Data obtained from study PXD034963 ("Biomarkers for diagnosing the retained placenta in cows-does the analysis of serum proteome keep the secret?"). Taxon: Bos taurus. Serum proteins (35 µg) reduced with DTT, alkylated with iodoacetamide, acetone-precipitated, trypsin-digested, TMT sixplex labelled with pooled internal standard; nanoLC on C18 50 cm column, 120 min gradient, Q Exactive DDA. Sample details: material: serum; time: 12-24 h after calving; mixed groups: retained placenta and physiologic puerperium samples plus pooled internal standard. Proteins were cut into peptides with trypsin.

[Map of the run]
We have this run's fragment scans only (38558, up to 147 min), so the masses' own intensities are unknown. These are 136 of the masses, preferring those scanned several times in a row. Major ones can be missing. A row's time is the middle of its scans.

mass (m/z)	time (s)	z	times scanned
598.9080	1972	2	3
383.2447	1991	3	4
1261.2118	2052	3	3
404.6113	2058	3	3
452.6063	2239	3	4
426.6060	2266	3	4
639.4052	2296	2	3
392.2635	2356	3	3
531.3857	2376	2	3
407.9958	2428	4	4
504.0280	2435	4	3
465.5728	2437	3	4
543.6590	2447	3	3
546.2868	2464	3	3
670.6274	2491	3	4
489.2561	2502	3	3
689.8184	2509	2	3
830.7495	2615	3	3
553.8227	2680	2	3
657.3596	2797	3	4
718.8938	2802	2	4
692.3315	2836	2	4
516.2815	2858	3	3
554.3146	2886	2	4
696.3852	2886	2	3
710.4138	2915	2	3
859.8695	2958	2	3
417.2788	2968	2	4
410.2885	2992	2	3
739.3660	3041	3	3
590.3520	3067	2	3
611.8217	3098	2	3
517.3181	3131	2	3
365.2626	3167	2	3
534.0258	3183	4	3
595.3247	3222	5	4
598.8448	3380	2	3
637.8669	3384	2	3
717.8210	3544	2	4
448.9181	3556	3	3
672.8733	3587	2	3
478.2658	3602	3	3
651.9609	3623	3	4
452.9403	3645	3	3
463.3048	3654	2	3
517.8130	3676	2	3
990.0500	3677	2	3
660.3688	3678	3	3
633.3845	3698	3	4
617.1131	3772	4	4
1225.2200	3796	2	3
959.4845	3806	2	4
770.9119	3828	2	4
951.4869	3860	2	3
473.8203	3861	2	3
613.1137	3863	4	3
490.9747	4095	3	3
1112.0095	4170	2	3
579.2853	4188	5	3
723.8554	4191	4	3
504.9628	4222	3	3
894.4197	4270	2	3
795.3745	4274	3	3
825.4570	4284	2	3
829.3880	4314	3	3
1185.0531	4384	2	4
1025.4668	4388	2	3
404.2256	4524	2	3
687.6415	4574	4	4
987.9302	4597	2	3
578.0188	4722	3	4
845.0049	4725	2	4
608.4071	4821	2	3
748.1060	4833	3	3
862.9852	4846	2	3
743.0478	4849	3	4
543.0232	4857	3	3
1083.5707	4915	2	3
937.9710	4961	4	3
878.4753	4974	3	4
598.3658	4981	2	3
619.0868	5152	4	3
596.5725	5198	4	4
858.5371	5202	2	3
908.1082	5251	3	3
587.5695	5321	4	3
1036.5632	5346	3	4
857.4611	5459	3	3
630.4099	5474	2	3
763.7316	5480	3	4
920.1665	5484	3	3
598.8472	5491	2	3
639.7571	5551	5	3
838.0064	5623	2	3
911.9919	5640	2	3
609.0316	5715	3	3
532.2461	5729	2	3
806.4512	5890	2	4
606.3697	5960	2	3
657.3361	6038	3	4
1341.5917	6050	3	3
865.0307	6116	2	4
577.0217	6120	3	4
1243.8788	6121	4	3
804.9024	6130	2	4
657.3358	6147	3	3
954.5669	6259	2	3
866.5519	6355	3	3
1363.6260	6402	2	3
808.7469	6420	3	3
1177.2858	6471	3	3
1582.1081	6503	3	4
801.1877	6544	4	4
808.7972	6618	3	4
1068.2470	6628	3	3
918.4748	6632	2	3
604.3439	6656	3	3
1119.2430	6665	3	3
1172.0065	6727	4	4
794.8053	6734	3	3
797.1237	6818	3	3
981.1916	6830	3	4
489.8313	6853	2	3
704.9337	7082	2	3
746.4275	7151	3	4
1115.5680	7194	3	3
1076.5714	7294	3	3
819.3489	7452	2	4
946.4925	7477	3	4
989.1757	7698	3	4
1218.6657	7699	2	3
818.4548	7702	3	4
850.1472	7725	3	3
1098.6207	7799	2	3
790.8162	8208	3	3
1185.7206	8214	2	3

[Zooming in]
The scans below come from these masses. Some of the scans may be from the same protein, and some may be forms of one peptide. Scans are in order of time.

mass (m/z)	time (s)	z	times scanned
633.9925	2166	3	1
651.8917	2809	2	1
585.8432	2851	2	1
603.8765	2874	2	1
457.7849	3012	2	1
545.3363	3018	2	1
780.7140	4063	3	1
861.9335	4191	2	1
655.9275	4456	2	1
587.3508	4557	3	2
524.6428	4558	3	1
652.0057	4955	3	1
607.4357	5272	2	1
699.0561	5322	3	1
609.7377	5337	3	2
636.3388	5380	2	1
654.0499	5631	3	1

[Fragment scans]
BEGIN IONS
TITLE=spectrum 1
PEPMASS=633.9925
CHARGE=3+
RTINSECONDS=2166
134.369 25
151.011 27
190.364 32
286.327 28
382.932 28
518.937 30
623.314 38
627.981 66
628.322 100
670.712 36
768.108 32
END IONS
What each peak is: -
Best hit: no reliable match

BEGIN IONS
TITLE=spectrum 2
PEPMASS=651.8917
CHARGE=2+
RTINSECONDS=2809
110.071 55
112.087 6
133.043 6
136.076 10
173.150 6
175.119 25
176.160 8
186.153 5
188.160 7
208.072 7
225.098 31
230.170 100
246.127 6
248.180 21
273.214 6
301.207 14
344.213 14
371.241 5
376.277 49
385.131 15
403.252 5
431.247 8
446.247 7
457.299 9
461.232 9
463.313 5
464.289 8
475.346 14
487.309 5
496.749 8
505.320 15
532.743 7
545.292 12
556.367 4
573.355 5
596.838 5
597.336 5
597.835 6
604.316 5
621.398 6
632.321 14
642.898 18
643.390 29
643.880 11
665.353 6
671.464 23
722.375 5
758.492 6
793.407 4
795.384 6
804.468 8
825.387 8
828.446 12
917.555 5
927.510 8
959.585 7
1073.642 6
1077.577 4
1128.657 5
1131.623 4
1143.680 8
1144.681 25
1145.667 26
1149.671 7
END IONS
What each peak is: 376.277: y1+; 475.346: y2+; 671.464: y4+; 758.492: y5+; 959.585: y7+; 344.213: b1+; 431.247: b2+; 545.292: b3+; 632.321: b4+; 828.446: b6+; 927.510: b7+; 371.241: y5-NH3++; 403.252: a2+; 642.898: parent-H2O++; 643.390: parent-NH3++; 230.170: intact tag
Best hit: (tmt)-NSNSPVVK(tmt)
Certainty: firm, 99%
Protein: Complement C1s subcomponent (C1S, Q0VCX1)

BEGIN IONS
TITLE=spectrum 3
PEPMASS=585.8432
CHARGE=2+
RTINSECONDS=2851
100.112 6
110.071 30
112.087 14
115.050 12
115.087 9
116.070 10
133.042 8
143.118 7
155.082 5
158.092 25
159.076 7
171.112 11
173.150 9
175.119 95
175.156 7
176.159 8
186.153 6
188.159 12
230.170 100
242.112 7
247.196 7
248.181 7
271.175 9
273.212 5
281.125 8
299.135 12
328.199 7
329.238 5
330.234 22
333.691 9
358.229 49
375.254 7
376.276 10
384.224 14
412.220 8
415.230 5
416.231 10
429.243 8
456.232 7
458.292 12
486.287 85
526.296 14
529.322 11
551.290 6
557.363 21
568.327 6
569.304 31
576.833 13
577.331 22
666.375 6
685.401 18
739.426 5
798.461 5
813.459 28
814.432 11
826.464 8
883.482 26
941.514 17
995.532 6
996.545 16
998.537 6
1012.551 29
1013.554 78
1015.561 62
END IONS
What each peak is: 175.119: y1+; 685.401: y7+; 813.459: y8+; 358.229: b1+; 486.287: b2+; 739.426: b5+; 826.464: b6+; 883.482: b7+; 158.092: y1-NH3+; 271.175: y2-NH3+; 328.199: y3-NH3+; 415.230: y4-NH3+; 569.304: y6-NH3+; 568.327: b3-NH3+; 330.234: a1+; 458.292: a2+; 557.363: a3+; 798.461: a6+; 576.833: parent-H2O++; 577.331: parent-NH3++; 143.118: internal-GL-CO; 155.082: internal-PG; 171.112: internal-GL; 242.112: internal-PGS; 299.135: internal-PGSG; 412.220: internal-PGSGL; 112.087: imm. R-NH3; 230.170: intact tag
Best hit: (tmt)-QQVPGSGLR
Certainty: firm, 99%
Protein: Immunoglobulin light chain, lambda gene cluster (IGL@, Q1RMN8)

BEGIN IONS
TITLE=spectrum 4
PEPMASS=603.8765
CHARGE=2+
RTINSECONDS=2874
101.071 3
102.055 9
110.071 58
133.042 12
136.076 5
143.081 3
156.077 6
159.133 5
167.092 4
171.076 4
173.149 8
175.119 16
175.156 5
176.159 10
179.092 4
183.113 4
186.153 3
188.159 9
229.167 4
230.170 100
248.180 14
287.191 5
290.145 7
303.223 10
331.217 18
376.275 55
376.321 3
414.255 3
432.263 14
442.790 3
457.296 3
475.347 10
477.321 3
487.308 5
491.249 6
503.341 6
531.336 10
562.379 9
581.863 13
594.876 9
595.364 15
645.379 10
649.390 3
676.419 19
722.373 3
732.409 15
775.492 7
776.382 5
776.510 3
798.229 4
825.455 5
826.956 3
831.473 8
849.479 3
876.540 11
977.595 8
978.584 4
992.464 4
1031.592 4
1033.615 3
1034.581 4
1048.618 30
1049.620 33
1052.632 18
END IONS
What each peak is: 376.275: y1+; 475.347: y2+; 562.379: y3+; 676.419: y4+; 775.492: y5+; 876.540: y6+; 331.217: b1+; 432.263: b2+; 531.336: b3+; 645.379: b4+; 732.409: b5+; 831.473: b6+; 414.255: b2-H2O+; 303.223: a1+; 503.341: a3+; 594.876: parent-H2O++; 595.364: parent-NH3++; 230.170: intact tag
Best hit: (tmt)-TTVNSVK(tmt)
Certainty: firm, 99%
Protein: Glutathione peroxidase 3 (GPX3, P37141)

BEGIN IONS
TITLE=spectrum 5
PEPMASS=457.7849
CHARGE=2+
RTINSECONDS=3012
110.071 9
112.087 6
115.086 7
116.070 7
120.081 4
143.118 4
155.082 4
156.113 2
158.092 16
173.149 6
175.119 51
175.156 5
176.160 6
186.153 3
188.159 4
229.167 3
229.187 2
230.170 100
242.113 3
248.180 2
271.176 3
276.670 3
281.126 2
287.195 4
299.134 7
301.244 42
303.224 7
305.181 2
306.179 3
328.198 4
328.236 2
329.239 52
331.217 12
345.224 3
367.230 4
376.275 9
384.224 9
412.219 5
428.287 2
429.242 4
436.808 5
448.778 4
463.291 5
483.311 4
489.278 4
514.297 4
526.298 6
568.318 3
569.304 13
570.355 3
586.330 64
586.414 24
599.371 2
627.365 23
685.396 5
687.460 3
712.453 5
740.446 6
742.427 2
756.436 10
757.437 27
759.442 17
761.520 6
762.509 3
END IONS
Compared with scan 3, the neutral mass is about 256.12 Da lighter. Recurring here: that scan's y1+. Moved by the same mass: scan 3's b5+ to 483.311 (b3+ here), b7+ to 627.365 (b5+ here).
What each peak is: 175.119: y1+; 345.224: y3+; 489.278: y5+; 586.330: y6+; 329.239: b1+; 483.311: b3+; 627.365: b5+; 740.446: b6+; 158.092: y1-NH3+; 271.176: y2-NH3+; 328.198: y3-NH3+; 568.318: y6-H2O+; 569.304: y6-NH3+; 301.244: a1+; 599.371: a5+; 712.453: a6+; 448.778: parent-H2O++; 155.082: internal-PG; 242.113: internal-PGS; 299.134: internal-PGSG; 412.219: internal-PGSGL; 112.087: imm. R-NH3; 230.170: intact tag
Best hit: (tmt)-VPGSGLR
Certainty: firm, 99%
Protein: Immunoglobulin light chain, lambda gene cluster (IGL@, Q1RMN8)

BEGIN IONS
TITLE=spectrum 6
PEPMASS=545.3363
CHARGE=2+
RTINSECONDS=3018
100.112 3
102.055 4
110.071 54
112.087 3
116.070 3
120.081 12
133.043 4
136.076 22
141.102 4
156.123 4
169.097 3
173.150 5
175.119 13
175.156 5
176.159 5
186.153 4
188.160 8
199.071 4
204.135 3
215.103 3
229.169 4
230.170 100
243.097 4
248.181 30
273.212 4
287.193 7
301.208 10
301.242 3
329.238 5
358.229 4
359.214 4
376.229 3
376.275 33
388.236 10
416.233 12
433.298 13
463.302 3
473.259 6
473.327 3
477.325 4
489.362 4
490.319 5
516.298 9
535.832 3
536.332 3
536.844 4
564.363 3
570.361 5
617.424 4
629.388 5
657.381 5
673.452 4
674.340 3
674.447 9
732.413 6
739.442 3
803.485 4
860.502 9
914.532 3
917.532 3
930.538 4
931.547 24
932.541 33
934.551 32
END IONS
What each peak is: 376.275: y1+; 433.298: y2+; 617.424: y4+; 674.447: y5+; 803.485: y6+; 287.193: b1+; 416.233: b2+; 473.259: b3+; 657.381: b5+; 388.236: a2+; 629.388: a5+; 536.332: parent-H2O++; 102.055: imm. E; 230.170: intact tag
Best hit: (tmt)-GEGALGK(tmt)
Certainty: good, 95%
Protein: von Willebrand factor (VWF, A0AAA9SUN5)

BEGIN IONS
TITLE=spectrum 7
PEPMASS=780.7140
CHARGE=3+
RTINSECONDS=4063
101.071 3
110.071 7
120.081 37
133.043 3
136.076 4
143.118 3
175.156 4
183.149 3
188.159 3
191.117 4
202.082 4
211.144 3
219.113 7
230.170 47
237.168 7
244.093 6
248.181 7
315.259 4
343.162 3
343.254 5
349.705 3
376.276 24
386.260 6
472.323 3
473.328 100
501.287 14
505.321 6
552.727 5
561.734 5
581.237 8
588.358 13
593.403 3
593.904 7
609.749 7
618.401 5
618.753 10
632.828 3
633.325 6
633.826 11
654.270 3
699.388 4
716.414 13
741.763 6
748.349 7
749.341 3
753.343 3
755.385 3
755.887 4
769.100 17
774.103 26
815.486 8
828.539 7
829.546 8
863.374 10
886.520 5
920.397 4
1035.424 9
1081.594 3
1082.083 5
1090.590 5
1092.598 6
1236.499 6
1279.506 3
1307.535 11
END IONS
What each peak is: 376.276: y1+; 473.328: y2+; 237.168: y2++; 588.358: y3+; 716.414: y4+; 815.486: y5+; 886.520: y6+; 386.260: b2+; 501.287: b3+; 748.349: b5+; 863.374: b6+; 920.397: b7+; 1035.424: b8+; 1236.499: b11+; 1307.535: b12+; 699.388: y4-NH3+; 349.705: y4-H2O++; 191.117: internal-AF-CO; 202.082: internal-SGG; 219.113: internal-AF; 244.093: internal-QD; 343.162: internal-VQD; 101.071: imm. Q; 120.081: imm. F; 133.043: imm. C(cam); 230.170: intact tag
Best hit: (tmt)-GVDSC(cam)DGDSGGAFAVQDPK(tmt)
Certainty: firm, 99%
Protein: Complement C1s subcomponent (C1S, Q0VCX1)

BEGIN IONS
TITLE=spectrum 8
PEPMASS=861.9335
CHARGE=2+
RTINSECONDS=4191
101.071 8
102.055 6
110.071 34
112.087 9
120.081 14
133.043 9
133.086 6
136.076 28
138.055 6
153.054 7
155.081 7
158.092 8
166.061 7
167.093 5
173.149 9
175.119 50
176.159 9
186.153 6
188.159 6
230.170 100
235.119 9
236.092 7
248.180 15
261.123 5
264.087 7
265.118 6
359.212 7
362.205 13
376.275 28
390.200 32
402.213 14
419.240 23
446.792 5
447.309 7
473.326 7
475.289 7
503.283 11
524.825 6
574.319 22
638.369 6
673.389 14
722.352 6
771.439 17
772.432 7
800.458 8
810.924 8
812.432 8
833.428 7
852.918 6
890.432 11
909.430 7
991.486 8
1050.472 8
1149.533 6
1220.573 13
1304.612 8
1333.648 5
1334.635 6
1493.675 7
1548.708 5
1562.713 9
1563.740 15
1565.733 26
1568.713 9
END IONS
What each peak is: 175.119: y1+; 419.240: y3+; 1050.472: y9+; 1149.533: y10+; 1220.573: y11+; 1333.648: y12+; 390.200: b1+; 503.283: b2+; 574.319: b3+; 673.389: b4+; 833.428: b5+; 890.432: b6+; 991.486: b7+; 1304.612: b10+; 158.092: y1-NH3+; 402.213: y3-NH3+; 362.205: a1+; 475.289: a2+; 852.918: parent-H2O++; 102.055: imm. E; 112.087: imm. R-NH3; 120.081: imm. F; 133.043: imm. C(cam); 230.170: intact tag
Best hit: (tmt)-C(cam)IAVC(cam)GTPSEPFR
Certainty: good, 90%
Protein: Complement C1s subcomponent (C1S, Q0VCX1)

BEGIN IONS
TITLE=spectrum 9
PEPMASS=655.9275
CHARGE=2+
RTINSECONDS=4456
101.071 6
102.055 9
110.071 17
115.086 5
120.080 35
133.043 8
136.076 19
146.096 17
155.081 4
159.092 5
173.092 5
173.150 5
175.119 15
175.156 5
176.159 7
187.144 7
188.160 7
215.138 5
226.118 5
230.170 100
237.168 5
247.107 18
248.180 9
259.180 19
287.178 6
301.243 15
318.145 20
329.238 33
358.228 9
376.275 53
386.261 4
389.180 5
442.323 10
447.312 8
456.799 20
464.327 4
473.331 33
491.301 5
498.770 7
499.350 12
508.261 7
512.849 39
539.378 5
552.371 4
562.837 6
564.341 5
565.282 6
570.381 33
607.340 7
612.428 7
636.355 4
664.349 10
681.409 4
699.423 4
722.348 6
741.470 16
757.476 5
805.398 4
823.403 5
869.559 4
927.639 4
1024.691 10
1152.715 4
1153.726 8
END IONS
What each peak is: 376.275: y1+; 473.331: y2+; 570.381: y3+; 699.423: y4+; 329.238: b1+; 442.323: b2+; 612.428: b4+; 741.470: b5+; 552.371: y3-H2O+; 681.409: y4-H2O+; 301.243: a1+; 102.055: imm. E; 230.170: intact tag
Best hit: (tmt)-VLGIEPPK(tmt)
Certainty: firm, 99%
Protein: Complement C1s subcomponent (C1S, Q0VCX1)

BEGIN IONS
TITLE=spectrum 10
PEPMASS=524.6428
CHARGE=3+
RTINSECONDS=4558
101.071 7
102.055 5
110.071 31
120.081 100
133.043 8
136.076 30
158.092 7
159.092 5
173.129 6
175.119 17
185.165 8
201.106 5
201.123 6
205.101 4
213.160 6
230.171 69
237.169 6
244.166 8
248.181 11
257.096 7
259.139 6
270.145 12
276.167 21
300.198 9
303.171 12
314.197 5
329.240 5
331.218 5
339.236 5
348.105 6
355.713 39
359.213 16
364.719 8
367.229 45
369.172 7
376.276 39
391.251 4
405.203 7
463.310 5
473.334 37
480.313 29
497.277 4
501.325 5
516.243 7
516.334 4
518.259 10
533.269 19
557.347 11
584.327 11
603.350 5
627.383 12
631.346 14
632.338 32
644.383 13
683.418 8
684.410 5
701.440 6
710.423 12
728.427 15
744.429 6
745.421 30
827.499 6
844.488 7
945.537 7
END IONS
What each peak is: 175.119: y1+; 276.167: y2+; 533.269: y4+; 632.338: y5+; 745.421: y6+; 844.488: y7+; 945.537: y8+; 603.350: y10++; 367.229: b1+; 480.313: b2+; 627.383: b3+; 314.197: b3++; 728.427: b4+; 364.719: b4++; 827.499: b5+; 158.092: y1-NH3+; 259.139: y2-NH3+; 516.243: y4-NH3+; 710.423: b4-H2O+; 355.713: b4-H2O++; 339.236: a1+; 173.129: internal-TV-CO; 185.165: internal-VL-CO; 201.123: internal-TV; 213.160: internal-VL; 101.071: imm. Q; 102.055: imm. E; 110.071: imm. H; 120.081: imm. F; 230.171: intact tag
Best hit: (tmt)-HLFTVLVQETR
Certainty: firm, 99%
Protein: Acidic mammalian chitinase (CHIA, Q95M17)

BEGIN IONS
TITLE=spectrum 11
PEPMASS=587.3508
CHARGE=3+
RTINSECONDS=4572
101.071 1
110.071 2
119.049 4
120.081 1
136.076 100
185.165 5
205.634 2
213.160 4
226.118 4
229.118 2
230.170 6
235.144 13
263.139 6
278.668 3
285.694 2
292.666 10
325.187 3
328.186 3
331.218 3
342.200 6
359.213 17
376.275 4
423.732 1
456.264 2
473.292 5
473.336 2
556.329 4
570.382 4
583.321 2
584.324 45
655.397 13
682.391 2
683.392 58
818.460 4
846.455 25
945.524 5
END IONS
What each peak is: -
Best hit: no confident match

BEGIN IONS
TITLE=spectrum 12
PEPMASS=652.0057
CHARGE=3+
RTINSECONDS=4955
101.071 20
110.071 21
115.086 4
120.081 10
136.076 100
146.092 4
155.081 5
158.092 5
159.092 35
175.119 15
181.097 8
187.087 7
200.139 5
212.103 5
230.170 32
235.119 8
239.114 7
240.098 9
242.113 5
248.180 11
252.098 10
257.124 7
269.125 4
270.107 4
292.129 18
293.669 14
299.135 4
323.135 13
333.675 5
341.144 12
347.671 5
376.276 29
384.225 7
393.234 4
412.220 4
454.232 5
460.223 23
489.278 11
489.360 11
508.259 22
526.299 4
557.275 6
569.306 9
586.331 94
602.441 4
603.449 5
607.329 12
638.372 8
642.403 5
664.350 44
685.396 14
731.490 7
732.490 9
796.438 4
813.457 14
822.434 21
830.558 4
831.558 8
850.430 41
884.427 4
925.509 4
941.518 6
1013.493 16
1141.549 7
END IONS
Compared with scan 3, this peptide measures about 783.32 Da heavier. Recurring here: that scan's y1+, y7+ and y8+. Shifted by that mass: that scan's b1+ to 1141.549 (b7+ here).
What each peak is: 175.119: y1+; 489.278: y5+; 586.331: y6+; 293.669: y6++; 685.396: y7+; 813.457: y8+; 941.518: y9+; 393.234: b1+; 664.350: b4+; 850.430: b5+; 1013.493: b6+; 1141.549: b7+; 158.092: y1-NH3+; 569.306: y6-NH3+; 796.438: y8-NH3+; 822.434: a5+; 155.081: internal-PG; 242.113: internal-PGS; 257.124: internal-QQ; 292.129: internal-YQ; 299.135: internal-PGSG; 412.220: internal-PGSGL; 101.071: imm. Q; 136.076: imm. Y; 159.092: imm. W; 230.170: intact tag
Best hit: (tmt)-YGVDWYQQVPGSGLR
Certainty: firm, 99%
Protein: a variant or close relative of Immunoglobulin light chain, lambda gene cluster (IGL@, Q1RMN8)

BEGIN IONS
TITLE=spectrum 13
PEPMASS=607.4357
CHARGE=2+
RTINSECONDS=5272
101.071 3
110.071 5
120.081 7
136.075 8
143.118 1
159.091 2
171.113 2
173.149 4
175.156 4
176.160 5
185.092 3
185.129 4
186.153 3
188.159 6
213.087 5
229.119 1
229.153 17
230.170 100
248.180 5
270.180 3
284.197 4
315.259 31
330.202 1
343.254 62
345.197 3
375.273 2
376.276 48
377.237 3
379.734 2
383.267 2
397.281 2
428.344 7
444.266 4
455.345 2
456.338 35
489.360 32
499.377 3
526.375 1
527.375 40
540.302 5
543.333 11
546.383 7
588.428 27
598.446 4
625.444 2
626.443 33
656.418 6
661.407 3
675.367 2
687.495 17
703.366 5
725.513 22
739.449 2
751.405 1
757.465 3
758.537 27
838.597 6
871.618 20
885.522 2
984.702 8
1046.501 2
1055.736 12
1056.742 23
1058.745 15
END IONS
What each peak is: 376.276: y1+; 489.360: y2+; 588.428: y3+; 687.495: y4+; 758.537: y5+; 871.618: y6+; 343.254: b1+; 456.338: b2+; 527.375: b3+; 626.443: b4+; 725.513: b5+; 838.597: b6+; 315.259: a1+; 428.344: a2+; 499.377: a3+; 598.446: a4+; 143.118: internal-AV-CO; 171.113: internal-AV; 185.129: internal-IA; 270.180: internal-AVV; 284.197: internal-IAV; 383.267: internal-IAVV; 230.170: intact tag
Best hit: (tmt)-LIAVVLK(tmt)
Certainty: firm, 99%
Protein: Serpin A3-2 (SERPINA3-2, A2I7M9) (or a close relative)

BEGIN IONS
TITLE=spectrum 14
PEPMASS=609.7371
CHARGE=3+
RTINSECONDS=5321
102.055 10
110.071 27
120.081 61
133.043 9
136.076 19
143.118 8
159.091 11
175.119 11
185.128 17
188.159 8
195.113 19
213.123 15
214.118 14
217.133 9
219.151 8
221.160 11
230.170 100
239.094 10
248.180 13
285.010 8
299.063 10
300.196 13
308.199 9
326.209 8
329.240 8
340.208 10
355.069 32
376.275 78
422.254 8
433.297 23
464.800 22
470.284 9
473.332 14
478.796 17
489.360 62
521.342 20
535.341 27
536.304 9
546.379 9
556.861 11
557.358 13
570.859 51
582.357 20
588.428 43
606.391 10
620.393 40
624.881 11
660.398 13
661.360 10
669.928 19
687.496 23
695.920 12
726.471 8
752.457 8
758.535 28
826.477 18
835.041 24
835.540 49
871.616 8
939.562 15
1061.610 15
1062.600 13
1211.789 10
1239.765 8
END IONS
Relative to scan 13, this peptide measures about 613.33 Da heavier. Shared peaks include scan 13's y1+, y2+, y3+, y4+, y5+ and y6+. Moved by the same mass: that scan's b4+ to 1239.765 (b9+ here).
What each peak is: 376.275: y1+; 489.360: y2+; 588.428: y3+; 687.496: y4+; 758.535: y5+; 871.616: y6+; 329.240: b1+; 300.196: b3++; 422.254: b5++; 478.796: b6++; 535.341: b7++; 570.859: b8++; 1239.765: b9+; 620.393: b9++; 669.928: b10++; 726.471: b11++; 1211.789: y9-NH3+; 582.357: b3-NH3+; 340.208: b4-NH3++; 826.477: b5-NH3+; 939.562: b6-NH3+; 470.284: b6-NH3++; 185.128: internal-IA; 120.081: imm. F; 230.170: intact tag
Best hit: (tmt)-VNRPFLIAVVLK(tmt)
Certainty: firm, 99%
Protein: Serpin A3-2 (SERPINA3-2, A2I7M9) (or a close relative)

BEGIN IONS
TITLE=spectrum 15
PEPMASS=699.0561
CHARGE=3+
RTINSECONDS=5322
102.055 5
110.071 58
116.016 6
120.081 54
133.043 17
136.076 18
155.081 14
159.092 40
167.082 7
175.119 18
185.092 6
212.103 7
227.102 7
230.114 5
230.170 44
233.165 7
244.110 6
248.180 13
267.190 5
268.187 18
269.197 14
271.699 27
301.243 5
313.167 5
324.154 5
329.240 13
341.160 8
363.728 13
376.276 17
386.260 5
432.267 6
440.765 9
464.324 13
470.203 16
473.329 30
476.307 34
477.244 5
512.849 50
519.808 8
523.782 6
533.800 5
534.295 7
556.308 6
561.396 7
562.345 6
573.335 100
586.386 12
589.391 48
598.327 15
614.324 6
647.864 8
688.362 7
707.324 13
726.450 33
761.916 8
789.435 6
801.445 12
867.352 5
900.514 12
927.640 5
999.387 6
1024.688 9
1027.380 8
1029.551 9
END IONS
What each peak is: 175.119: y1+; 573.335: y5+; 688.362: y6+; 801.445: y7+; 900.514: y8+; 1029.551: y9+; 329.240: b1+; 476.307: b2+; 589.391: b3+; 726.450: b4+; 363.728: b4++; 440.765: b6++; 533.800: b7++; 598.327: b8++; 647.864: b9++; 761.916: b11++; 556.308: y5-NH3+; 301.243: a1+; 561.396: a3+; 155.081: internal-PG; 167.082: internal-PS-H2O; 185.092: internal-PS; 244.110: internal-GW; 341.160: internal-PGW; 470.203: internal-PGWE; 102.055: imm. E; 110.071: imm. H; 120.081: imm. F; 159.092: imm. W; 230.170: intact tag
Best hit: (tmt)-VFIHPGWEVLDPSITR
Certainty: firm, 99%
Protein: Complement C1s subcomponent (C1S, Q0VCX1)

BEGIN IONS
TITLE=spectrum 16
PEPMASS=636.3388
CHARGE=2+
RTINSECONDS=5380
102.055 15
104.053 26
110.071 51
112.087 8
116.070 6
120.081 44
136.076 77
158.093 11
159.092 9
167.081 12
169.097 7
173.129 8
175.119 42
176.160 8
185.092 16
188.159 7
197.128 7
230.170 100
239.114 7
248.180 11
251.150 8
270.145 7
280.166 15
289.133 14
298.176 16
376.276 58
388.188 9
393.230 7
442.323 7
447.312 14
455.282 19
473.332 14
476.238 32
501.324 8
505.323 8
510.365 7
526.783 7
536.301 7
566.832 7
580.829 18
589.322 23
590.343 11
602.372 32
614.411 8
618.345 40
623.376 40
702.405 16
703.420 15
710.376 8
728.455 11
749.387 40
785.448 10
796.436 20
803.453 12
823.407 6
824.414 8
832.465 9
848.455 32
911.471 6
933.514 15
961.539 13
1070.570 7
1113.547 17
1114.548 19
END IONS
What each peak is: 175.119: y1+; 796.436: y6+; 911.471: y7+; 476.238: b2+; 589.322: b3+; 702.405: b4+; 803.453: b5+; 158.093: y1-NH3+; 289.133: y2-NH3+; 785.448: b5-H2O+; 104.053: imm. M; 112.087: imm. R-NH3; 136.076: imm. Y; 230.170: intact tag
Best hit: (tmt)-MDILTYMR
Certainty: firm, 99%
Protein: Glutathione peroxidase 3 (GPX3, P37141)

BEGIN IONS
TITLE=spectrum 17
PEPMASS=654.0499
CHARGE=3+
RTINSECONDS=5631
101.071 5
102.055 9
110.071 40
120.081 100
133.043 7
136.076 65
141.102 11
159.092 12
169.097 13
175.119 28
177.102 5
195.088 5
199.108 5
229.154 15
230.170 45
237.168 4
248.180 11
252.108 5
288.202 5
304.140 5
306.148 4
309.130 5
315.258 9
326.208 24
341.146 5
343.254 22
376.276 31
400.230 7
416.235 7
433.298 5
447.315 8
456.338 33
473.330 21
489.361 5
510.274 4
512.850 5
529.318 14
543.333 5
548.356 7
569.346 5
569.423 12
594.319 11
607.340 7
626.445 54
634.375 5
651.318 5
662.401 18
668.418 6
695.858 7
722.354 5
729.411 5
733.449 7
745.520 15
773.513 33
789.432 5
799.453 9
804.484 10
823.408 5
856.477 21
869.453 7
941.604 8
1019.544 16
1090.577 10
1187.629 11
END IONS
What each peak is: 175.119: y1+; 288.202: y2+; 548.356: y4+; 662.401: y5+; 799.453: y6+; 400.230: y6++; 856.477: y7+; 1019.544: y8+; 510.274: y8++; 1090.577: y9+; 1187.629: y10+; 594.319: y10++; 343.254: b1+; 456.338: b2+; 569.423: b3+; 626.445: b4+; 773.513: b5+; 941.604: b7+; 315.258: a1+; 745.520: a5+; 141.102: internal-PA-CO; 169.097: internal-PA; 195.088: internal-GH; 252.108: internal-HN; 309.130: internal-GHN; 110.071: imm. H; 120.081: imm. F; 136.076: imm. Y; 230.170: intact tag
Best hit: (tmt)-LIIGFPAYGHNFILR
Certainty: firm, 99%
Protein: Acidic mammalian chitinase (CHIA, Q95M17)

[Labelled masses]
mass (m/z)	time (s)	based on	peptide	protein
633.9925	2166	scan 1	no label	-
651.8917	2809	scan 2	(tmt)-NSNSPVVK(tmt)	C1S
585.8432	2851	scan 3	(tmt)-QQVPGSGLR	IGL@
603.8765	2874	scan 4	(tmt)-TTVNSVK(tmt)	GPX3
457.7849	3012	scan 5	(tmt)-VPGSGLR	IGL@
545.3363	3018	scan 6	(tmt)-GEGALGK(tmt)	VWF
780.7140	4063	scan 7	(tmt)-GVDSC(cam)DGDSGGAFAVQDPK(tmt)	C1S
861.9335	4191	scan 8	(tmt)-C(cam)IAVC(cam)GTPSEPFR	C1S
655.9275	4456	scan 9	(tmt)-VLGIEPPK(tmt)	C1S
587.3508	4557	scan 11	no label	-
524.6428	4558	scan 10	(tmt)-HLFTVLVQETR	CHIA
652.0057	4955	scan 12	(tmt)-YGVDWYQQVPGSGLR	a variant or close relative of IGL@
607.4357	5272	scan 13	(tmt)-LIAVVLK(tmt)	SERPINA3-2 (or a close relative)
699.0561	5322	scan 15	(tmt)-VFIHPGWEVLDPSITR	C1S
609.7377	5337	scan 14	(tmt)-VNRPFLIAVVLK(tmt)	SERPINA3-2 (or a close relative)
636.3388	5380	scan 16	(tmt)-MDILTYMR	GPX3
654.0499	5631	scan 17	(tmt)-LIIGFPAYGHNFILR	CHIA

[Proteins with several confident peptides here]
- Scans 2, 7, 8, 9 and 15: 5 peptides of Complement C1s subcomponent (C1S, Q0VCX1). These scans cover residues 90-97, 413-433, 508-523 and 624-642 of its 689 residues.
- Scans 3, 5 and 12: 3 peptides of Immunoglobulin light chain, lambda gene cluster (IGL@, Q1RMN8) or of its close relatives.
- Scans 4 and 16: 2 peptides of Glutathione peroxidase 3 (GPX3, P37141). These scans cover residues 202-216 of its 226 residues.
- Scans 10 and 17: 2 peptides of Acidic mammalian chitinase (CHIA, Q95M17). These scans cover residues 153-163 and 260-274 of its 472 residues.
- Scans 13 and 14: 2 peptides of Serpin A3-2 (SERPINA3-2, A2I7M9). These scans cover residues 383-394 of its 411 residues. Each could also come from a close relative.